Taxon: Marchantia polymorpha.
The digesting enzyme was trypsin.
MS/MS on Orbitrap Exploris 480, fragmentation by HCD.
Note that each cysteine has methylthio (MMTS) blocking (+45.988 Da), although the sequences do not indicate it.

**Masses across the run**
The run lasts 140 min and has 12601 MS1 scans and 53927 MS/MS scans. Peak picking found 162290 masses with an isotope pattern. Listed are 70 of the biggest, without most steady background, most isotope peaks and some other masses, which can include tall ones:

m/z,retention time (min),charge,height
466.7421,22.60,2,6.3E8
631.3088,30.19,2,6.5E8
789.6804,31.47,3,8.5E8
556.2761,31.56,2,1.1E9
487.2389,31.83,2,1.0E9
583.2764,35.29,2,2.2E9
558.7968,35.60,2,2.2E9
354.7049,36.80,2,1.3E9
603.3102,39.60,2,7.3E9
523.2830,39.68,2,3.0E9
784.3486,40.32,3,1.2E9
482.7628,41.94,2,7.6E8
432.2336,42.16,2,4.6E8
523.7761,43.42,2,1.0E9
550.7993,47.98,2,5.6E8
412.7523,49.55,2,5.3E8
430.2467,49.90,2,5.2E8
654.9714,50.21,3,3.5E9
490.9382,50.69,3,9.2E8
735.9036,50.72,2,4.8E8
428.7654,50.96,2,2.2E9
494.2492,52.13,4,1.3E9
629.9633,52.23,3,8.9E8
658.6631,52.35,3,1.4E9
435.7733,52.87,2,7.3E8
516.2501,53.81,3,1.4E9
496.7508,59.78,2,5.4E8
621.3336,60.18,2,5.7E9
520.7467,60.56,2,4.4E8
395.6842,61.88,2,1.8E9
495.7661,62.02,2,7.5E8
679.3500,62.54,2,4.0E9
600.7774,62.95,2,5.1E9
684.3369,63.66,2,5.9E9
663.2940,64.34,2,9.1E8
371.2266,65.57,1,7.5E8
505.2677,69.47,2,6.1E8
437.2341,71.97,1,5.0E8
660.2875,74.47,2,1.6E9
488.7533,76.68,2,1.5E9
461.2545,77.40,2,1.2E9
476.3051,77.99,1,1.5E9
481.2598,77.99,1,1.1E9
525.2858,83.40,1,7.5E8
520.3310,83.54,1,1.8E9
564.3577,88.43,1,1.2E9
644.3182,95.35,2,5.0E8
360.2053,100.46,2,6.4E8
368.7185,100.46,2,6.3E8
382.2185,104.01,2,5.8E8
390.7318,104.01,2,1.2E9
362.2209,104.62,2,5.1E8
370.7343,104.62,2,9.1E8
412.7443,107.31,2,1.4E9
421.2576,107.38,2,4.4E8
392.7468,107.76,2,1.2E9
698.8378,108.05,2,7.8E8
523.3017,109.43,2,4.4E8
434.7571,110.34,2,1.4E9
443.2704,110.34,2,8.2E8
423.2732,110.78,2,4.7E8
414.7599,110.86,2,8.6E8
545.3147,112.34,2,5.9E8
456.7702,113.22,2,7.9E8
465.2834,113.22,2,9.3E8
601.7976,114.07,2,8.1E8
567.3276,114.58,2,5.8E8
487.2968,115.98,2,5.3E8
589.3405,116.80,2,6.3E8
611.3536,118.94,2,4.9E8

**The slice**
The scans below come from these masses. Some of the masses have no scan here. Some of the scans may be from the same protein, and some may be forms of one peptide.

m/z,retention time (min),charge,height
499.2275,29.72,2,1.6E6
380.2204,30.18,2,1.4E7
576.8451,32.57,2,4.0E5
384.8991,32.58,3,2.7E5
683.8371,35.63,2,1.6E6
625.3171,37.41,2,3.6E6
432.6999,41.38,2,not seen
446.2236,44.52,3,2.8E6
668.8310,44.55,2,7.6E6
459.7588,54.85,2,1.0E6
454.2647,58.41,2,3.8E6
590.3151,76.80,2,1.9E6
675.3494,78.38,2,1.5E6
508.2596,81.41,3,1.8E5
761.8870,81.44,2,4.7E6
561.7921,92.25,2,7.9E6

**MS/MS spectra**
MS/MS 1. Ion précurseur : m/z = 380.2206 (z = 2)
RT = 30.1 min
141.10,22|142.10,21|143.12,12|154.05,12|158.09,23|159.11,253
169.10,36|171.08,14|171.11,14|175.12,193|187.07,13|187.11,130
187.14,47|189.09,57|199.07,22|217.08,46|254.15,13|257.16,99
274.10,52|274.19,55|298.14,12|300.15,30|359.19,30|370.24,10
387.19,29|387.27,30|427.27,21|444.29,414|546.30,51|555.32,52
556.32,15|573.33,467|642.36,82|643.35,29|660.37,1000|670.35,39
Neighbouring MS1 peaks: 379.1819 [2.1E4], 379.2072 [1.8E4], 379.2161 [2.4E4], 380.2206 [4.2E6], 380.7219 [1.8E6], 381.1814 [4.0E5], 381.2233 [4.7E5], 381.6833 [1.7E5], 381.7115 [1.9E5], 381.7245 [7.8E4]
Candidate peptides: {"VSEGIVR": "high, 99%"}
Peak labels:
143.12	GI-CO internal
158.09	y1-NH3
159.11	a2
169.10	b2-H2O
171.11	GI internal
175.12	y1
187.07	EG internal
187.11	b2
189.09	SE-CO internal
199.07	SE-H2O internal
217.08	SE internal
257.16	y2-NH3
274.10	SEG internal
274.19	y2
298.14	b3-H2O
300.15	EGI internal
370.24	y3-NH3
387.19	SEGI internal
387.27	y3
427.27	y4-NH3
444.29	y4
555.32	y5-H2O
573.33	y5
642.36	y6-H2O
660.37	y6

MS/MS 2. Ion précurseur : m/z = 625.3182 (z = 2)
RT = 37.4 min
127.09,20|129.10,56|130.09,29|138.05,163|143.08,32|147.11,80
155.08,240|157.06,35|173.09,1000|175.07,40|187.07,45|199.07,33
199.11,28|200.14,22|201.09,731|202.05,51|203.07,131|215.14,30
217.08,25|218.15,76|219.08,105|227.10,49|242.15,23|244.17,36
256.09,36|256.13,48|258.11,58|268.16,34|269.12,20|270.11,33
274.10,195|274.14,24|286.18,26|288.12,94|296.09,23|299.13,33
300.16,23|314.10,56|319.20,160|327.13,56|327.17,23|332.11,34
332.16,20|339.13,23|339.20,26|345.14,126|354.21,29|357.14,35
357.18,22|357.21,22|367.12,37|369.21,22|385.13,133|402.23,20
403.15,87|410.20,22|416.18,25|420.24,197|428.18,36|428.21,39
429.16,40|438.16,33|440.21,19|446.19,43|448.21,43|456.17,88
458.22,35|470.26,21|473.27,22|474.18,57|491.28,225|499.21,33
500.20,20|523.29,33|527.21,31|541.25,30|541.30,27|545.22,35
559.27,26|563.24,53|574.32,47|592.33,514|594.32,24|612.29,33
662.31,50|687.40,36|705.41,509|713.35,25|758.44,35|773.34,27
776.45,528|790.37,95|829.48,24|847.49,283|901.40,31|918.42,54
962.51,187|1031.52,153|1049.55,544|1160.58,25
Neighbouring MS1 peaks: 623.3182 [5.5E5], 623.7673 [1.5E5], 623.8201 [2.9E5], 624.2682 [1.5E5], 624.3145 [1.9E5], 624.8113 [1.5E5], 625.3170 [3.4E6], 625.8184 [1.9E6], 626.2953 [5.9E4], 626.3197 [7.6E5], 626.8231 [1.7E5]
Candidate peptides: {"AESDAALTATTAK": "high, 99%"}
Peak labels:
129.10	y1-H2O
130.09	y1-NH3
143.08	AA internal
147.11	y1
173.09	a2
175.07	SD-CO internal
187.07	DA internal
199.07	ES-H2O internal
200.14	y2-H2O
201.09	b2
203.07	SD internal
215.14	LT internal
217.08	ES internal
218.15	y2
256.09	SDA-H2O internal
256.13	TAT-H2O internal
258.11	DAA internal
268.16	ALT-H2O internal
270.11	b3-H2O
274.10	SDA internal
274.14	TAT internal
286.18	ALT internal
288.12	b3
314.10	ESD-H2O internal
319.20	y3
332.11	ESD internal
345.14	SDAA internal
357.21	AALT internal
385.13	b4-H2O
402.23	y4-H2O
403.15	b4
420.24	y4
446.19	a5
456.17	b5-H2O
473.27	y5-H2O
474.18	b5
491.28	y5
527.21	b6-H2O
545.22	b6
574.32	y6-H2O
592.33	y6
687.40	y7-H2O
705.41	y7
758.44	y8-H2O
776.45	y8
829.48	y9-H2O
847.49	y9
962.51	y10
1049.55	y11
1160.58	y12-H2O

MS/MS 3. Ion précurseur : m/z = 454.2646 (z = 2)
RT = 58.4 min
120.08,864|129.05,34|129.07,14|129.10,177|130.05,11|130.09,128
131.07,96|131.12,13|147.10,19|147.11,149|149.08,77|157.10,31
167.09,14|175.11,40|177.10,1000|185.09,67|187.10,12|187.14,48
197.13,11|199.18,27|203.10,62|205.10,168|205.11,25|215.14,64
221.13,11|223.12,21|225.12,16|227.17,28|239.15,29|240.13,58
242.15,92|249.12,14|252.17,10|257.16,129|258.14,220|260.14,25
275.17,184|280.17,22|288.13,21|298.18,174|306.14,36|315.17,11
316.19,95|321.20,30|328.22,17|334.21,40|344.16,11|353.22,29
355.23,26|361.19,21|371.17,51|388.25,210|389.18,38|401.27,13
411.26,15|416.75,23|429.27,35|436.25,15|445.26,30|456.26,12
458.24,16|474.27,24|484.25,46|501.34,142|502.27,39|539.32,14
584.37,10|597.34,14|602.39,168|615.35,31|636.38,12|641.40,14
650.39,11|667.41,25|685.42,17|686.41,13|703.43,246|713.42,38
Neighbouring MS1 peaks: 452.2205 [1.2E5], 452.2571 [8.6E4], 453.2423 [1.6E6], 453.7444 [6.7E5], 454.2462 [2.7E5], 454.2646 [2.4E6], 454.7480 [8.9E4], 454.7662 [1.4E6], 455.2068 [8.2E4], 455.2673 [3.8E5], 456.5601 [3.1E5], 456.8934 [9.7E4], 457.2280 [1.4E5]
Candidate peptides: {"GFTTIIQK": "high, 99%"}
Peak labels:
120.08	immonium F
129.10	y1-H2O
130.09	y1-NH3
147.11	y1
175.11	TT-CO internal
177.10	a2
185.09	TT-H2O internal
187.14	TI-CO internal
197.13	TI-H2O internal
199.18	II-CO internal
203.10	TT internal
205.10	b2
215.14	TI internal
221.13	FT-CO internal
227.17	II internal
242.15	IQ internal
249.12	FT internal
257.16	y2-H2O
258.14	y2-NH3
275.17	y2
288.13	b3-H2O
298.18	TTI-H2O internal
306.14	b3
316.19	TTI internal
328.22	TII internal
355.23	IIQ internal
388.25	y3
389.18	b4-H2O
416.75	y7-H2O++
429.27	TTII internal
445.26	p-H2O++
501.34	y4
502.27	b5-H2O
584.37	y5-H2O
602.39	y5
615.35	b6-H2O
685.42	y6-H2O
686.41	y6-NH3
703.43	y6

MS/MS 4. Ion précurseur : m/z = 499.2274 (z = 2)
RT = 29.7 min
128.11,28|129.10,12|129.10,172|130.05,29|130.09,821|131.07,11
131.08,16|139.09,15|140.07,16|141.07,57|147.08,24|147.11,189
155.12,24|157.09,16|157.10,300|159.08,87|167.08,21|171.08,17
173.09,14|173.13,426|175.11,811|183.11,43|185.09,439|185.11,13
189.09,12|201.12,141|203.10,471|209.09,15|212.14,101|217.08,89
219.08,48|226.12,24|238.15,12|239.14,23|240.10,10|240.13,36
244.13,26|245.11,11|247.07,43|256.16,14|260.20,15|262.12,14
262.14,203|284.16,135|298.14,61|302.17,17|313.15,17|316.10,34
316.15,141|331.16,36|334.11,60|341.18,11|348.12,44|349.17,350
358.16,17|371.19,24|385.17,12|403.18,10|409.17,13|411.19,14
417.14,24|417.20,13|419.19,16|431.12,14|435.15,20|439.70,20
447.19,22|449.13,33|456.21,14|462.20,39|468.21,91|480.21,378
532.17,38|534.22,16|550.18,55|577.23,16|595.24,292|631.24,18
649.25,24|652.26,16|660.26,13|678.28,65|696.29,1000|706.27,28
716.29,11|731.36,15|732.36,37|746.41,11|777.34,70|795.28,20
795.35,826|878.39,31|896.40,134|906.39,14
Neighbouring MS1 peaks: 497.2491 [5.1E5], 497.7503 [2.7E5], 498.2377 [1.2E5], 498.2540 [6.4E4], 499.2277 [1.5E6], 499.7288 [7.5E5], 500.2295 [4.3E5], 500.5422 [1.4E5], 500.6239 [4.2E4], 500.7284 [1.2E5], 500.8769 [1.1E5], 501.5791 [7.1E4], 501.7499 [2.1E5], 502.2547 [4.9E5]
Candidate peptides: {"TTVTDMSDK": "high, 99%"}
Peak labels:
129.10	y1-H2O
130.09	y1-NH3
147.11	y1
173.13	TV-CO internal
175.11	a2
183.11	TV-H2O internal
185.09	b2-H2O
189.09	TD-CO internal
201.12	TV internal
203.10	b2
217.08	TD internal
219.08	MS internal
244.13	y2-H2O
245.11	y2-NH3
247.07	DM internal
262.14	y2
284.16	b3-H2O
298.14	VTD-H2O internal
302.17	b3
316.10	DMS-H2O internal
316.15	VTD internal
331.16	y3-H2O
334.11	DMS internal
348.12	TDM internal
349.17	y3
417.20	TVTD internal
435.15	TDMS internal
439.70	y8-H2O++
447.19	VTDM internal
449.13	DMSD internal
462.20	y4-H2O
480.21	y4
577.23	y5-H2O
595.24	y5
678.28	y6-H2O
696.29	y6
777.34	y7-H2O
795.35	y7
878.39	y8-H2O
896.40	y8

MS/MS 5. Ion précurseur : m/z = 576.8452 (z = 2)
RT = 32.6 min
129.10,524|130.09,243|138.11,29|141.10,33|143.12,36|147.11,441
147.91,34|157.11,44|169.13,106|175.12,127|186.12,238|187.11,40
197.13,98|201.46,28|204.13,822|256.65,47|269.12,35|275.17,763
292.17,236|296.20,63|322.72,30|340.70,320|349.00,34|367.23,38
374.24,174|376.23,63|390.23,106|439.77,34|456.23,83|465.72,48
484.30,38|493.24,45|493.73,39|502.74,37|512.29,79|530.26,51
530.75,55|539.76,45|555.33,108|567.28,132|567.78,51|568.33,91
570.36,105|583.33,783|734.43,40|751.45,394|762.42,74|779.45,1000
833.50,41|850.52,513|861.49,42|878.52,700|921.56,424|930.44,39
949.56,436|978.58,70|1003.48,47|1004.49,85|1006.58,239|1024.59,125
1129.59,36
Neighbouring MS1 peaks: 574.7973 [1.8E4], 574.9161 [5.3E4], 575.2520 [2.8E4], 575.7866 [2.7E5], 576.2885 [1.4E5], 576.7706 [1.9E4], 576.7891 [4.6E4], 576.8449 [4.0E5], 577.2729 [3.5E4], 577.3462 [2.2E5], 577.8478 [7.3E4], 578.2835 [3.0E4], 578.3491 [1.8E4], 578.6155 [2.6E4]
Candidate peptides: {"RNQLAPVVAGK": "high, 99%"}
Peak labels:
129.10	y1-H2O
130.09	y1-NH3
147.11	y1
169.13	PV-CO internal
186.12	y2-H2O
187.11	y2-NH3
197.13	PV internal
204.13	y2
275.17	y3
292.17	b5++
296.20	PVV internal
340.70	b6++
367.23	APVV internal
374.24	y4
390.23	b7++
439.77	b8++
484.30	a4
512.29	b4
555.33	a5
568.33	p-NH3++
570.36	y6
583.33	b5
751.45	a7
762.42	b7-NH3
779.45	b7
850.52	a8
861.49	b8-NH3
878.52	b8
921.56	a9
949.56	b9
978.58	a10
1006.58	b10

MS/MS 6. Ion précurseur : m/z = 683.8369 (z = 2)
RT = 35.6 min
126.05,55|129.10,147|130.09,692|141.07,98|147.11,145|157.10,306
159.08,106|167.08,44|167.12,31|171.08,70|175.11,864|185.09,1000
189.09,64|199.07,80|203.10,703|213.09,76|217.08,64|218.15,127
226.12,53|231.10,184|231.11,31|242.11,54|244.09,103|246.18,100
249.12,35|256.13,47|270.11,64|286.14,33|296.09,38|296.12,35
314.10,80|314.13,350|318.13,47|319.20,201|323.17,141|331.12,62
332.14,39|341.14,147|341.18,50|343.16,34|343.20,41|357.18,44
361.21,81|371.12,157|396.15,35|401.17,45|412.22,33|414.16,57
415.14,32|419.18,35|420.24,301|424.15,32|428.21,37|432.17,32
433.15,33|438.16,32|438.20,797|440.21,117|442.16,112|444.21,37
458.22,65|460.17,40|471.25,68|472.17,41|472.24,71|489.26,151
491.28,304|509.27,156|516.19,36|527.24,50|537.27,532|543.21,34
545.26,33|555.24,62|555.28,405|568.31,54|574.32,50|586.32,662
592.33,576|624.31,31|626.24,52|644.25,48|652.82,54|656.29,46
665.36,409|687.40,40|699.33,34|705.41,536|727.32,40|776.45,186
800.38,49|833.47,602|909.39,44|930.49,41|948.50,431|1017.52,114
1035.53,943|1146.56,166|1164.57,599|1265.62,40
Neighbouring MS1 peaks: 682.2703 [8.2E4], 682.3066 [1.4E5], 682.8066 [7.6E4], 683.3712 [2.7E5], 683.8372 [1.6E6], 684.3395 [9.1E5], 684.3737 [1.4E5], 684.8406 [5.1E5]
Candidate peptides: {"TTESDGALTATTAK": "high, 99%"}
Peak labels:
129.10	y1-H2O
130.09	y1-NH3
147.11	y1
175.11	a2
185.09	b2-H2O
189.09	ES-CO internal
199.07	ES-H2O internal
203.10	b2
213.09	TE-H2O internal
217.08	ES internal
218.15	y2
231.10	TE internal
244.09	DGA internal
314.13	b3-H2O
318.13	TES internal
319.20	y3
331.12	SDGA internal
332.14	b3
343.20	GALT internal
357.18	DGAL internal
401.17	b4-H2O
419.18	b4
420.24	y4
433.15	TESD internal
491.28	y5
516.19	b5-H2O
574.32	y6-H2O
592.33	y6
624.31	y13-H2O++
644.25	b7-H2O
687.40	y7-H2O
705.41	y7
776.45	y8
833.47	y9
930.49	y10-H2O
948.50	y10
1017.52	y11-H2O
1035.53	y11
1146.56	y12-H2O
1164.57	y12
1265.62	y13

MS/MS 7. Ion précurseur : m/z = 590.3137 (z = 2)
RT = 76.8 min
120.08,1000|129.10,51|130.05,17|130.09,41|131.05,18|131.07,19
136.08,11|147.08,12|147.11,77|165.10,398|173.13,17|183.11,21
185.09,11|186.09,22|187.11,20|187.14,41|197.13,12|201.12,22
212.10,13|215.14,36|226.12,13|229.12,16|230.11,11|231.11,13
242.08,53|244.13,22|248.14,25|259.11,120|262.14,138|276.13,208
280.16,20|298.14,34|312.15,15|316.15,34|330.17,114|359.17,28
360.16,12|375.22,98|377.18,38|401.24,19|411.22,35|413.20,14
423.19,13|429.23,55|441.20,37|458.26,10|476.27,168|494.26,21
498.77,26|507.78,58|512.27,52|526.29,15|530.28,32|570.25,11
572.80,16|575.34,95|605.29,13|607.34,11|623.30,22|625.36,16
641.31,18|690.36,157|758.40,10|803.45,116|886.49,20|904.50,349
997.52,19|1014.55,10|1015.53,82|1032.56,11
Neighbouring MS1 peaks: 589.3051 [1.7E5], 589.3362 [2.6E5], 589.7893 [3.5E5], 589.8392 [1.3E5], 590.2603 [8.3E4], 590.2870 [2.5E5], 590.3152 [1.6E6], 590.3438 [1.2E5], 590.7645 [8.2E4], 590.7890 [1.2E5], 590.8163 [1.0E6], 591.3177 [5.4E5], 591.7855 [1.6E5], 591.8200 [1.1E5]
Candidate peptides: {"FQTLDVTLDK": "high, 99%"}
Peak labels:
120.08	immonium F
129.10	y1-H2O
130.09	y1-NH3
147.11	y1
173.13	VT-CO internal
183.11	VT-H2O internal
187.14	TL-CO internal
197.13	TL-H2O internal
201.12	VT internal
212.10	QT-H2O internal
215.14	TL internal
229.12	LD internal
230.11	QT internal
244.13	y2-H2O
248.14	a2
259.11	b2-NH3
262.14	y2
276.13	b2
298.14	DVT-H2O internal
312.15	TLD-H2O internal
316.15	DVT internal
330.17	TLD internal
359.17	b3-H2O
360.16	b3-NH3
375.22	y3
377.18	b3
429.23	TLDV internal
458.26	y4-H2O
476.27	y4
507.78	y9-H2O++
575.34	y5
605.29	b5
690.36	y6
803.45	y7
886.49	y8-H2O
904.50	y8
1014.55	y9-H2O
1032.56	y9

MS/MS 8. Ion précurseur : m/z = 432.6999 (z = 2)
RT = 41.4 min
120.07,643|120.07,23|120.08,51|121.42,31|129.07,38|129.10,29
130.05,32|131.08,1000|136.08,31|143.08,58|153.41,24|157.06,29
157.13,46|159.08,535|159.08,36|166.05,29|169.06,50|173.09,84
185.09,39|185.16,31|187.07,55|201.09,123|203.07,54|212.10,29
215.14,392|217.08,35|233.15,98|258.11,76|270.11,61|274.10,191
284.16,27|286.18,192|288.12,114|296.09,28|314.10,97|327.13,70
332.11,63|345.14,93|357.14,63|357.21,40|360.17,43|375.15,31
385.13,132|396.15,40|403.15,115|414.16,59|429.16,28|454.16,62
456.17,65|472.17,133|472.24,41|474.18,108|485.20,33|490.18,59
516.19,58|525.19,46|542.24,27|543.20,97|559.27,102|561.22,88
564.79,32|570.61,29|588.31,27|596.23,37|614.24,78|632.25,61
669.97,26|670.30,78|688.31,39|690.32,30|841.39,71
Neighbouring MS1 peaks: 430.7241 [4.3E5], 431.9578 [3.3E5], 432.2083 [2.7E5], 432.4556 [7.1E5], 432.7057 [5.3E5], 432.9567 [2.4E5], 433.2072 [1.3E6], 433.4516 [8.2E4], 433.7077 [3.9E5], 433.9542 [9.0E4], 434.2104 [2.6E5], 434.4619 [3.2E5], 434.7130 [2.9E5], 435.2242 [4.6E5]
Candidate peptides: {"SAESDAALT": "high, 99%"}
Peak labels:
120.07	y1
131.08	a2
143.08	AA internal
159.08	b2
173.09	AE-CO internal
187.07	DA internal
201.09	AE internal
203.07	SD internal
215.14	y2-H2O
217.08	ES internal
233.15	y2
258.11	DAA internal
270.11	b3-H2O
274.10	SDA internal
286.18	y3-H2O
288.12	b3
314.10	ESD-H2O internal
332.11	ESD internal
345.14	SDAA internal
357.14	b4-H2O
357.21	y4-H2O
375.15	b4
403.15	AESD internal
472.17	b5-H2O
472.24	y5-H2O
490.18	b5
543.20	b6-H2O
559.27	y6-H2O
561.22	b6
614.24	b7-H2O
632.25	b7
688.31	y7-H2O

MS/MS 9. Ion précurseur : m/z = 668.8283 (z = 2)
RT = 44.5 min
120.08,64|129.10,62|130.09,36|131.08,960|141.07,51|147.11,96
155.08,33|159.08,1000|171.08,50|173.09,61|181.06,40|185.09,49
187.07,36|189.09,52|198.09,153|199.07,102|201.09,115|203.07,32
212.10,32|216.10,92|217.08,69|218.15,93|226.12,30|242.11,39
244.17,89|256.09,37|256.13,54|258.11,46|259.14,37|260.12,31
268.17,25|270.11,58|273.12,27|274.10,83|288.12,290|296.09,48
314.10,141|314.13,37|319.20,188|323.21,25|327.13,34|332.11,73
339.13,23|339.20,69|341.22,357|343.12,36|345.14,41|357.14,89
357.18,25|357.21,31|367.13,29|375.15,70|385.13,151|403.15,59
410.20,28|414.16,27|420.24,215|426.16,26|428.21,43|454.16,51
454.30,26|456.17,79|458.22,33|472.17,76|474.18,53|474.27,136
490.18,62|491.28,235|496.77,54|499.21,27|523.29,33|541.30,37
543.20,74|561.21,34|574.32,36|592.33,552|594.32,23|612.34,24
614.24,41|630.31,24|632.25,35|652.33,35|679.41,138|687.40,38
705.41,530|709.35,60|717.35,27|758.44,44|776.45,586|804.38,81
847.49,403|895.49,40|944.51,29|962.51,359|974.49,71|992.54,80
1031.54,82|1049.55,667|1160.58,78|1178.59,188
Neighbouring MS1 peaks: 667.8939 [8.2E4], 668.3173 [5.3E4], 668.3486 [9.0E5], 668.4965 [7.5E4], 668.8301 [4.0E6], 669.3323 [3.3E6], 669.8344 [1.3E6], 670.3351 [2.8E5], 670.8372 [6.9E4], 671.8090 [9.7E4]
Against scan 2, the neutral mass is about 87.02 Da heavier. The peaks in common include scan 2's y4, y5, y6, y7, y8, y9, y10 and y11. Moved by the same mass: that scan's b4 to 490.18 (b5 here), b5 to 561.21 (b6 here), b6 to 632.25 (b7 here).
Candidate peptides: {"SAESDAALTATTAK": "fairly high, 90%"}
Peak labels:
129.10	y1-H2O
130.09	y1-NH3
131.08	a2
141.07	b2-H2O
147.11	y1
155.08	TA-H2O internal
159.08	b2
173.09	TA internal
187.07	DA internal
189.09	ES-CO internal
199.07	ES-H2O internal
201.09	AE internal
203.07	SD internal
217.08	ES internal
218.15	y2
256.09	SDA-H2O internal
258.11	DAA internal
260.12	a3
270.11	b3-H2O
274.10	SDA internal
288.12	b3
314.10	ESD-H2O internal
319.20	y3
332.11	ESD internal
345.14	SDAA internal
357.14	b4-H2O
357.21	AALT internal
375.15	b4
403.15	AESD internal
420.24	y4
472.17	b5-H2O
490.18	b5
491.28	y5
543.20	b6-H2O
561.21	b6
574.32	y6-H2O
592.33	y6
614.24	b7-H2O
632.25	b7
687.40	y7-H2O
705.41	y7
758.44	y8-H2O
776.45	y8
847.49	y9
944.51	y10-H2O
962.51	y10
1031.54	y11-H2O
1049.55	y11
1160.58	y12-H2O
1178.59	y12

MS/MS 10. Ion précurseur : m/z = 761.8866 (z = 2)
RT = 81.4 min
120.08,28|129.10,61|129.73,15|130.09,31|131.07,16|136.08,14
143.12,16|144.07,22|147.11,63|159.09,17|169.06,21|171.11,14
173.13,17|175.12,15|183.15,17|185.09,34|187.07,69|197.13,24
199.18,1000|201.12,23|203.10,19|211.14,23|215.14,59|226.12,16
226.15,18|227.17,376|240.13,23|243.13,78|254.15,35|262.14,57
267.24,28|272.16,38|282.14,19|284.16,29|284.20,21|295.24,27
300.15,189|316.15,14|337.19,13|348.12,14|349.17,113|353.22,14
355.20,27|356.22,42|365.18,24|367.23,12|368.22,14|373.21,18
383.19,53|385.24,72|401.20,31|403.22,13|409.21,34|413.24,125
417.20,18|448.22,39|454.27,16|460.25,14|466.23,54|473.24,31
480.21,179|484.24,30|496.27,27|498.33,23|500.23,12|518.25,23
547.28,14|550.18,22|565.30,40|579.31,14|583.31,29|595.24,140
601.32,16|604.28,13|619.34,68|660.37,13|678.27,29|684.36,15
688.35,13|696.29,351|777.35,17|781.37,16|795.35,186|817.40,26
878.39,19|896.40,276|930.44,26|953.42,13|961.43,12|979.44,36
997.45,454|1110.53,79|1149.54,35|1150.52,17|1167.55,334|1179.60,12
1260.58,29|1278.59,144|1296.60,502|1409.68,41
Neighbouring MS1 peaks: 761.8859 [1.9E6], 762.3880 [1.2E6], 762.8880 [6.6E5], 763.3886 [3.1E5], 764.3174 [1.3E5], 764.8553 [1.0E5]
Relative to scan 4, this peptide measures about 525.32 Da heavier. Recurring here: scan 4's y1, y2, y3, y4, y5, y6, y7 and y8.
Candidate peptides: {"IIEGLTTVTDMSDK": "high, 99%"}
Peak labels:
129.10	y1-H2O
130.09	y1-NH3
143.12	GL-CO internal
147.11	y1
169.06	EG-H2O internal
171.11	GL internal
173.13	TV-CO internal
185.09	TT-H2O internal
187.07	EG internal
197.13	LT-H2O internal
199.18	a2
201.12	TV internal
203.10	TT internal
215.14	LT internal
227.17	b2
243.13	IE internal
254.15	GLT-H2O internal
262.14	y2
272.16	GLT internal
282.14	IEG-H2O internal
300.15	IEG internal
316.15	VTD internal
348.12	TDM internal
349.17	y3
356.22	b3
373.21	GLTT internal
385.24	a4
401.20	EGLT internal
403.22	TTVT internal
413.24	b4
417.20	TVTD internal
480.21	y4
595.24	y5
678.27	y6-H2O
696.29	y6
777.35	y7-H2O
795.35	y7
878.39	y8-H2O
896.40	y8
979.44	y9-H2O
997.45	y9
1110.53	y10
1149.54	y11-H2O
1150.52	y11-NH3
1167.55	y11
1278.59	y12-H2O
1296.60	y12
1409.68	y13

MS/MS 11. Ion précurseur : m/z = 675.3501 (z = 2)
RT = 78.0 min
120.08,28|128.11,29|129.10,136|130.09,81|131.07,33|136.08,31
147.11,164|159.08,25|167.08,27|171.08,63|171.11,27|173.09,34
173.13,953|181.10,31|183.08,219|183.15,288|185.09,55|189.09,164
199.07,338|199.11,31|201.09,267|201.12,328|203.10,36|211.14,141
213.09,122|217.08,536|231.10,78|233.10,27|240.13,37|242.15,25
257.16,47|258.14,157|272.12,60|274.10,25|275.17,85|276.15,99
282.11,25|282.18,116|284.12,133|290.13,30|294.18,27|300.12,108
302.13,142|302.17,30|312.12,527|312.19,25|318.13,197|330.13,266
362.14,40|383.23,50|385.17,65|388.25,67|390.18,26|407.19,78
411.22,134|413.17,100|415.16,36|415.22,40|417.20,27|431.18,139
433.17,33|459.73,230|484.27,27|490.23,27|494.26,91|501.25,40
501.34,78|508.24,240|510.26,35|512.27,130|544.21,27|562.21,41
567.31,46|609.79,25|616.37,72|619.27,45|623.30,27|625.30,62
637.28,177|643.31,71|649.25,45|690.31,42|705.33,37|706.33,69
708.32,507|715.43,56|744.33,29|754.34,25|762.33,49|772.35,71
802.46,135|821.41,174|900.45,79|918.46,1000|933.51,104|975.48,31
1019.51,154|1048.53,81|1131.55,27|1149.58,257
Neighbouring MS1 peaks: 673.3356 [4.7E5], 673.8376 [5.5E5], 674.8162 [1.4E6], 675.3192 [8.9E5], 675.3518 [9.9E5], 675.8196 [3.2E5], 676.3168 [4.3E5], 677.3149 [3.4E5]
Candidate peptides: {"TVTDMSVDLIQK": "high, 99%"}
Peak labels:
129.10	y1-H2O
130.09	y1-NH3
147.11	y1
173.13	a2
201.12	b2
257.16	y2-H2O
258.14	y2-NH3
275.17	y2
284.12	SVD-H2O internal
302.13	SVD internal
302.17	b3
388.25	y3
415.22	SVDL internal
417.20	b4
433.17	DMSV internal
501.34	y4
616.37	y5
715.43	y6
802.46	y7
933.51	y8
1048.53	y9
1149.58	y10

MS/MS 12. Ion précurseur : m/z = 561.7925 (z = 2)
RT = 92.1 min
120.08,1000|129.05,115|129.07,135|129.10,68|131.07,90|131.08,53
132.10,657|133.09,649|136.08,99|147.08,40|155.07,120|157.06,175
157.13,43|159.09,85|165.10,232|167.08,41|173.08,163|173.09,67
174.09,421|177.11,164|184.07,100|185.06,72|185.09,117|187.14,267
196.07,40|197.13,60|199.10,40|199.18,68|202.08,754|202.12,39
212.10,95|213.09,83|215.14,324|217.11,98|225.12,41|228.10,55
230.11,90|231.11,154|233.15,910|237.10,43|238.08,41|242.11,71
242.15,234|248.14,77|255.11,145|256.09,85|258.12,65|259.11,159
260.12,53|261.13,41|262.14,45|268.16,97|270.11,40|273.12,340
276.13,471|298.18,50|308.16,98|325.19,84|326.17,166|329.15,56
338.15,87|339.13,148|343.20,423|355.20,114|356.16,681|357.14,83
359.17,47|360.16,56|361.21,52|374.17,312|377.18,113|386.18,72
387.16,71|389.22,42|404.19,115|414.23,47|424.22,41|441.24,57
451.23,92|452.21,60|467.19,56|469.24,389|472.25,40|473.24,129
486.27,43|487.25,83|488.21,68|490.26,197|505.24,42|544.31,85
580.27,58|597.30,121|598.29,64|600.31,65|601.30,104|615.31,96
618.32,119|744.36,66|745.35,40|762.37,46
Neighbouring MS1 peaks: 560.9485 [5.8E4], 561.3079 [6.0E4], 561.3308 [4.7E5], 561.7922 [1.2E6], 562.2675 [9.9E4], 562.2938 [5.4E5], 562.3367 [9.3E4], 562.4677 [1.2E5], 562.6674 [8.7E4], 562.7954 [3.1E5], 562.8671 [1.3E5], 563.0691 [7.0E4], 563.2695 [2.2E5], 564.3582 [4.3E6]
Candidate peptides: {"NSATIQFQTL": "high, 99%"}
Peak labels:
120.08	immonium F
132.10	y1
173.09	AT internal
174.09	a2
184.07	b2-H2O
185.06	b2-NH3
202.08	b2
202.12	QT-CO internal
212.10	QT-H2O internal
215.14	y2-H2O
230.11	QT internal
233.15	y2
242.11	SAT-H2O internal
242.15	IQ internal
248.14	QF-CO internal
255.11	b3-H2O
256.09	b3-NH3
260.12	SAT internal
273.12	b3
276.13	QF internal
343.20	y3-H2O
356.16	b4-H2O
357.14	b4-NH3
359.17	FQT-H2O internal
361.21	y3
374.17	b4
377.18	FQT internal
389.22	IQF internal
404.19	QFQ internal
414.23	ATIQ internal
469.24	b5-H2O
487.25	b5
490.26	y4-H2O
505.24	QFQT internal
597.30	b6-H2O
598.29	b6-NH3
615.31	b6
618.32	y5-H2O
744.36	b7-H2O
745.35	b7-NH3
762.37	b7

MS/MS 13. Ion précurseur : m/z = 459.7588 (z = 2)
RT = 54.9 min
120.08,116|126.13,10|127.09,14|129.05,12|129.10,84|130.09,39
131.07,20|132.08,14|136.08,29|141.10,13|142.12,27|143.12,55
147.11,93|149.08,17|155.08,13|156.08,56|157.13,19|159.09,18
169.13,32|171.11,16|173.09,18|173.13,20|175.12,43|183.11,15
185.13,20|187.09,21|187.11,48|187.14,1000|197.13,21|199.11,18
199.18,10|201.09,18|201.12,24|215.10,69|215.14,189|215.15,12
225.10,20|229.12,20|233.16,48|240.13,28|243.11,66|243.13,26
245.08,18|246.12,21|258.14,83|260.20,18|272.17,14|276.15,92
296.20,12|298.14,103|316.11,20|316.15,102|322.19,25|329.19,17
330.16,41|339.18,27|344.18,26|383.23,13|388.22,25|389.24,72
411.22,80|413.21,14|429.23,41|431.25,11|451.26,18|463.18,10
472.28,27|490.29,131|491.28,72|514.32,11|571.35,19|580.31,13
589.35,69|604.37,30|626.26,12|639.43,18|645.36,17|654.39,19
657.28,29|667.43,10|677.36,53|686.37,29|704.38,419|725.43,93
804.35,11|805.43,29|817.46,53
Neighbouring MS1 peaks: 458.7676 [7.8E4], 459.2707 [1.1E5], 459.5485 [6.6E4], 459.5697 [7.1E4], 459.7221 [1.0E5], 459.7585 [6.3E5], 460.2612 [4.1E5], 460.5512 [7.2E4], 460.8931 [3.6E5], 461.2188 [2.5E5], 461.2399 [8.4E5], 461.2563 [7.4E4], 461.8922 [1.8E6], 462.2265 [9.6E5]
Candidate peptides: {"TLDVTLEK": "high, 99%"}
Peak labels:
129.10	y1-H2O
130.09	y1-NH3
147.11	y1
173.13	VT-CO internal
183.11	VT-H2O internal
187.11	DV-CO internal
187.14	a2
197.13	b2-H2O
201.12	VT internal
215.10	DV internal
215.14	b2
229.12	LD internal
243.13	LE internal
258.14	y2-H2O
276.15	y2
298.14	DVT-H2O internal
316.15	DVT internal
330.16	b3
344.18	y6-NH3++
389.24	y3
411.22	b4-H2O
429.23	b4
490.29	y4
589.35	y5
686.37	y6-H2O
704.38	y6
817.46	y7

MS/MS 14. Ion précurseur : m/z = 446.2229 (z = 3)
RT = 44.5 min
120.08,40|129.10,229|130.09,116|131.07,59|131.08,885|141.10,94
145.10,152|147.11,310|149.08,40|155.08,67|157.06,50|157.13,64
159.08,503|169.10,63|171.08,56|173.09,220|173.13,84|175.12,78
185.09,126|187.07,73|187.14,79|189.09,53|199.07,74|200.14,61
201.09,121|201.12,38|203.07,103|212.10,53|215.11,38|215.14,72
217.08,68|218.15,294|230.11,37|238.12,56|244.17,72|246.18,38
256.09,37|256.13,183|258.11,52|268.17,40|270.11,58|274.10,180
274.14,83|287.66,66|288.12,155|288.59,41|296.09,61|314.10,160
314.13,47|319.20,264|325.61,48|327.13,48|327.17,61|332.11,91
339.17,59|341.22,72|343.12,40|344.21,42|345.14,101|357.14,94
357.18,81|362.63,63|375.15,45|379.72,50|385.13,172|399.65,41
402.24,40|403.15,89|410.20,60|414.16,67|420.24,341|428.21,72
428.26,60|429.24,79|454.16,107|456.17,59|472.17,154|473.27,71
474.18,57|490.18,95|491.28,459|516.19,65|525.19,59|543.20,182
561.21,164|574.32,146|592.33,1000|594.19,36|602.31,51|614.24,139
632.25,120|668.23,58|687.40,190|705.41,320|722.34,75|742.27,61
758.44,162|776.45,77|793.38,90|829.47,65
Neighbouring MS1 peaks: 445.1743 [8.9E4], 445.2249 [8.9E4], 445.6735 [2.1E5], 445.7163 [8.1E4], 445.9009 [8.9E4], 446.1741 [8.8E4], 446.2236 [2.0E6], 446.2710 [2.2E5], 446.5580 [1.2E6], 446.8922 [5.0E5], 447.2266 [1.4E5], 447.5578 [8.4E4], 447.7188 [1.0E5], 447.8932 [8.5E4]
The same neutral mass as scan 9, in a different charge state and at about the same time. Recurring here: that scan's y1, y2, y3, y4, y5, y6, y7 and y8.
Candidate peptides: {"SAESDAALTATTAK": "high, 99%"}
Peak labels:
129.10	y1-H2O
130.09	y1-NH3
131.08	a2
145.10	TA-CO internal
147.11	y1
155.08	TA-H2O internal
159.08	b2
173.09	TA internal
187.07	DA internal
187.14	LT-CO internal
189.09	ES-CO internal
199.07	ES-H2O internal
200.14	y2-H2O
201.09	AE internal
201.12	y2-NH3
203.07	SD internal
215.14	LT internal
217.08	ES internal
218.15	y2
256.09	SDA-H2O internal
256.13	TAT-H2O internal
258.11	DAA internal
270.11	b3-H2O
274.10	SDA internal
274.14	TAT internal
287.66	y6-H2O++
288.12	b3
314.10	ESD-H2O internal
319.20	y3
332.11	ESD internal
344.21	y7-H2O++
345.14	SDAA internal
357.14	b4-H2O
375.15	b4
379.72	y8-H2O++
402.24	y4-H2O
403.15	AESD internal
420.24	y4
472.17	b5-H2O
473.27	y5-H2O
490.18	b5
491.28	y5
543.20	b6-H2O
561.21	b6
574.32	y6-H2O
592.33	y6
614.24	b7-H2O
632.25	b7
687.40	y7-H2O
705.41	y7
758.44	y8-H2O
776.45	y8
829.47	y9-H2O

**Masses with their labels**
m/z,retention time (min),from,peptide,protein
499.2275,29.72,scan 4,TTVTDMSDK,Uncharacterized protein (A0A2R6WC40)
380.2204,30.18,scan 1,VSEGIVR,Uncharacterized protein (A0A2R6WC40)
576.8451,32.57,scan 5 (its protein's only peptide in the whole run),RNQLAPVVAGK,SAM domain-containing protein (A0A2R6WJP4) (rests on one peptide)
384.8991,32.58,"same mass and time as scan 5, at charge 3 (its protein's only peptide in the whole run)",RNQLAPVVAGK,SAM domain-containing protein (A0A2R6WJP4) (rests on one peptide)
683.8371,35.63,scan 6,TTESDGALTATTAK,Uncharacterized protein (A0A2R6WC40)
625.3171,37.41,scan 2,AESDAALTATTAK,Uncharacterized protein (A0A2R6WC40)
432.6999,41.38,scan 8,SAESDAALT,Uncharacterized protein (A0A2R6WC40)
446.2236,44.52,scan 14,SAESDAALTATTAK,Uncharacterized protein (A0A2R6WC40)
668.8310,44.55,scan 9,SAESDAALTATTAK,Uncharacterized protein (A0A2R6WC40)
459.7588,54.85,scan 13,TLDVTLEK,Uncharacterized protein (A0A2R6WC40)
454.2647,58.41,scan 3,GFTTIIQK,Uncharacterized protein (A0A2R6WC40)
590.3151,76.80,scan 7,FQTLDVTLDK,Uncharacterized protein (A0A2R6WC40)
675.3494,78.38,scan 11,TVTDMSVDLIQK,Uncharacterized protein (A0A2R6WC40)
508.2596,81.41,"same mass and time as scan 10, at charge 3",IIEGLTTVTDMSDK,Uncharacterized protein (A0A2R6WC40)
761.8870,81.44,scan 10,IIEGLTTVTDMSDK,Uncharacterized protein (A0A2R6WC40)
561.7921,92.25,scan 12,NSATIQFQTL,Uncharacterized protein (A0A2R6WC40)

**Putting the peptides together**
- Scans 1, 2, 3, 4, 6, 7, 8, 9, 10, 11, 12, 13 and 14: 12 peptides of Uncharacterized protein (MARPO_0112s0050, A0A2R6WC40). These scans cover residues 200-213, 250-264, 342-357, 382-395, 536-549, 854-861 and 1060-1071 of its 1076 residues.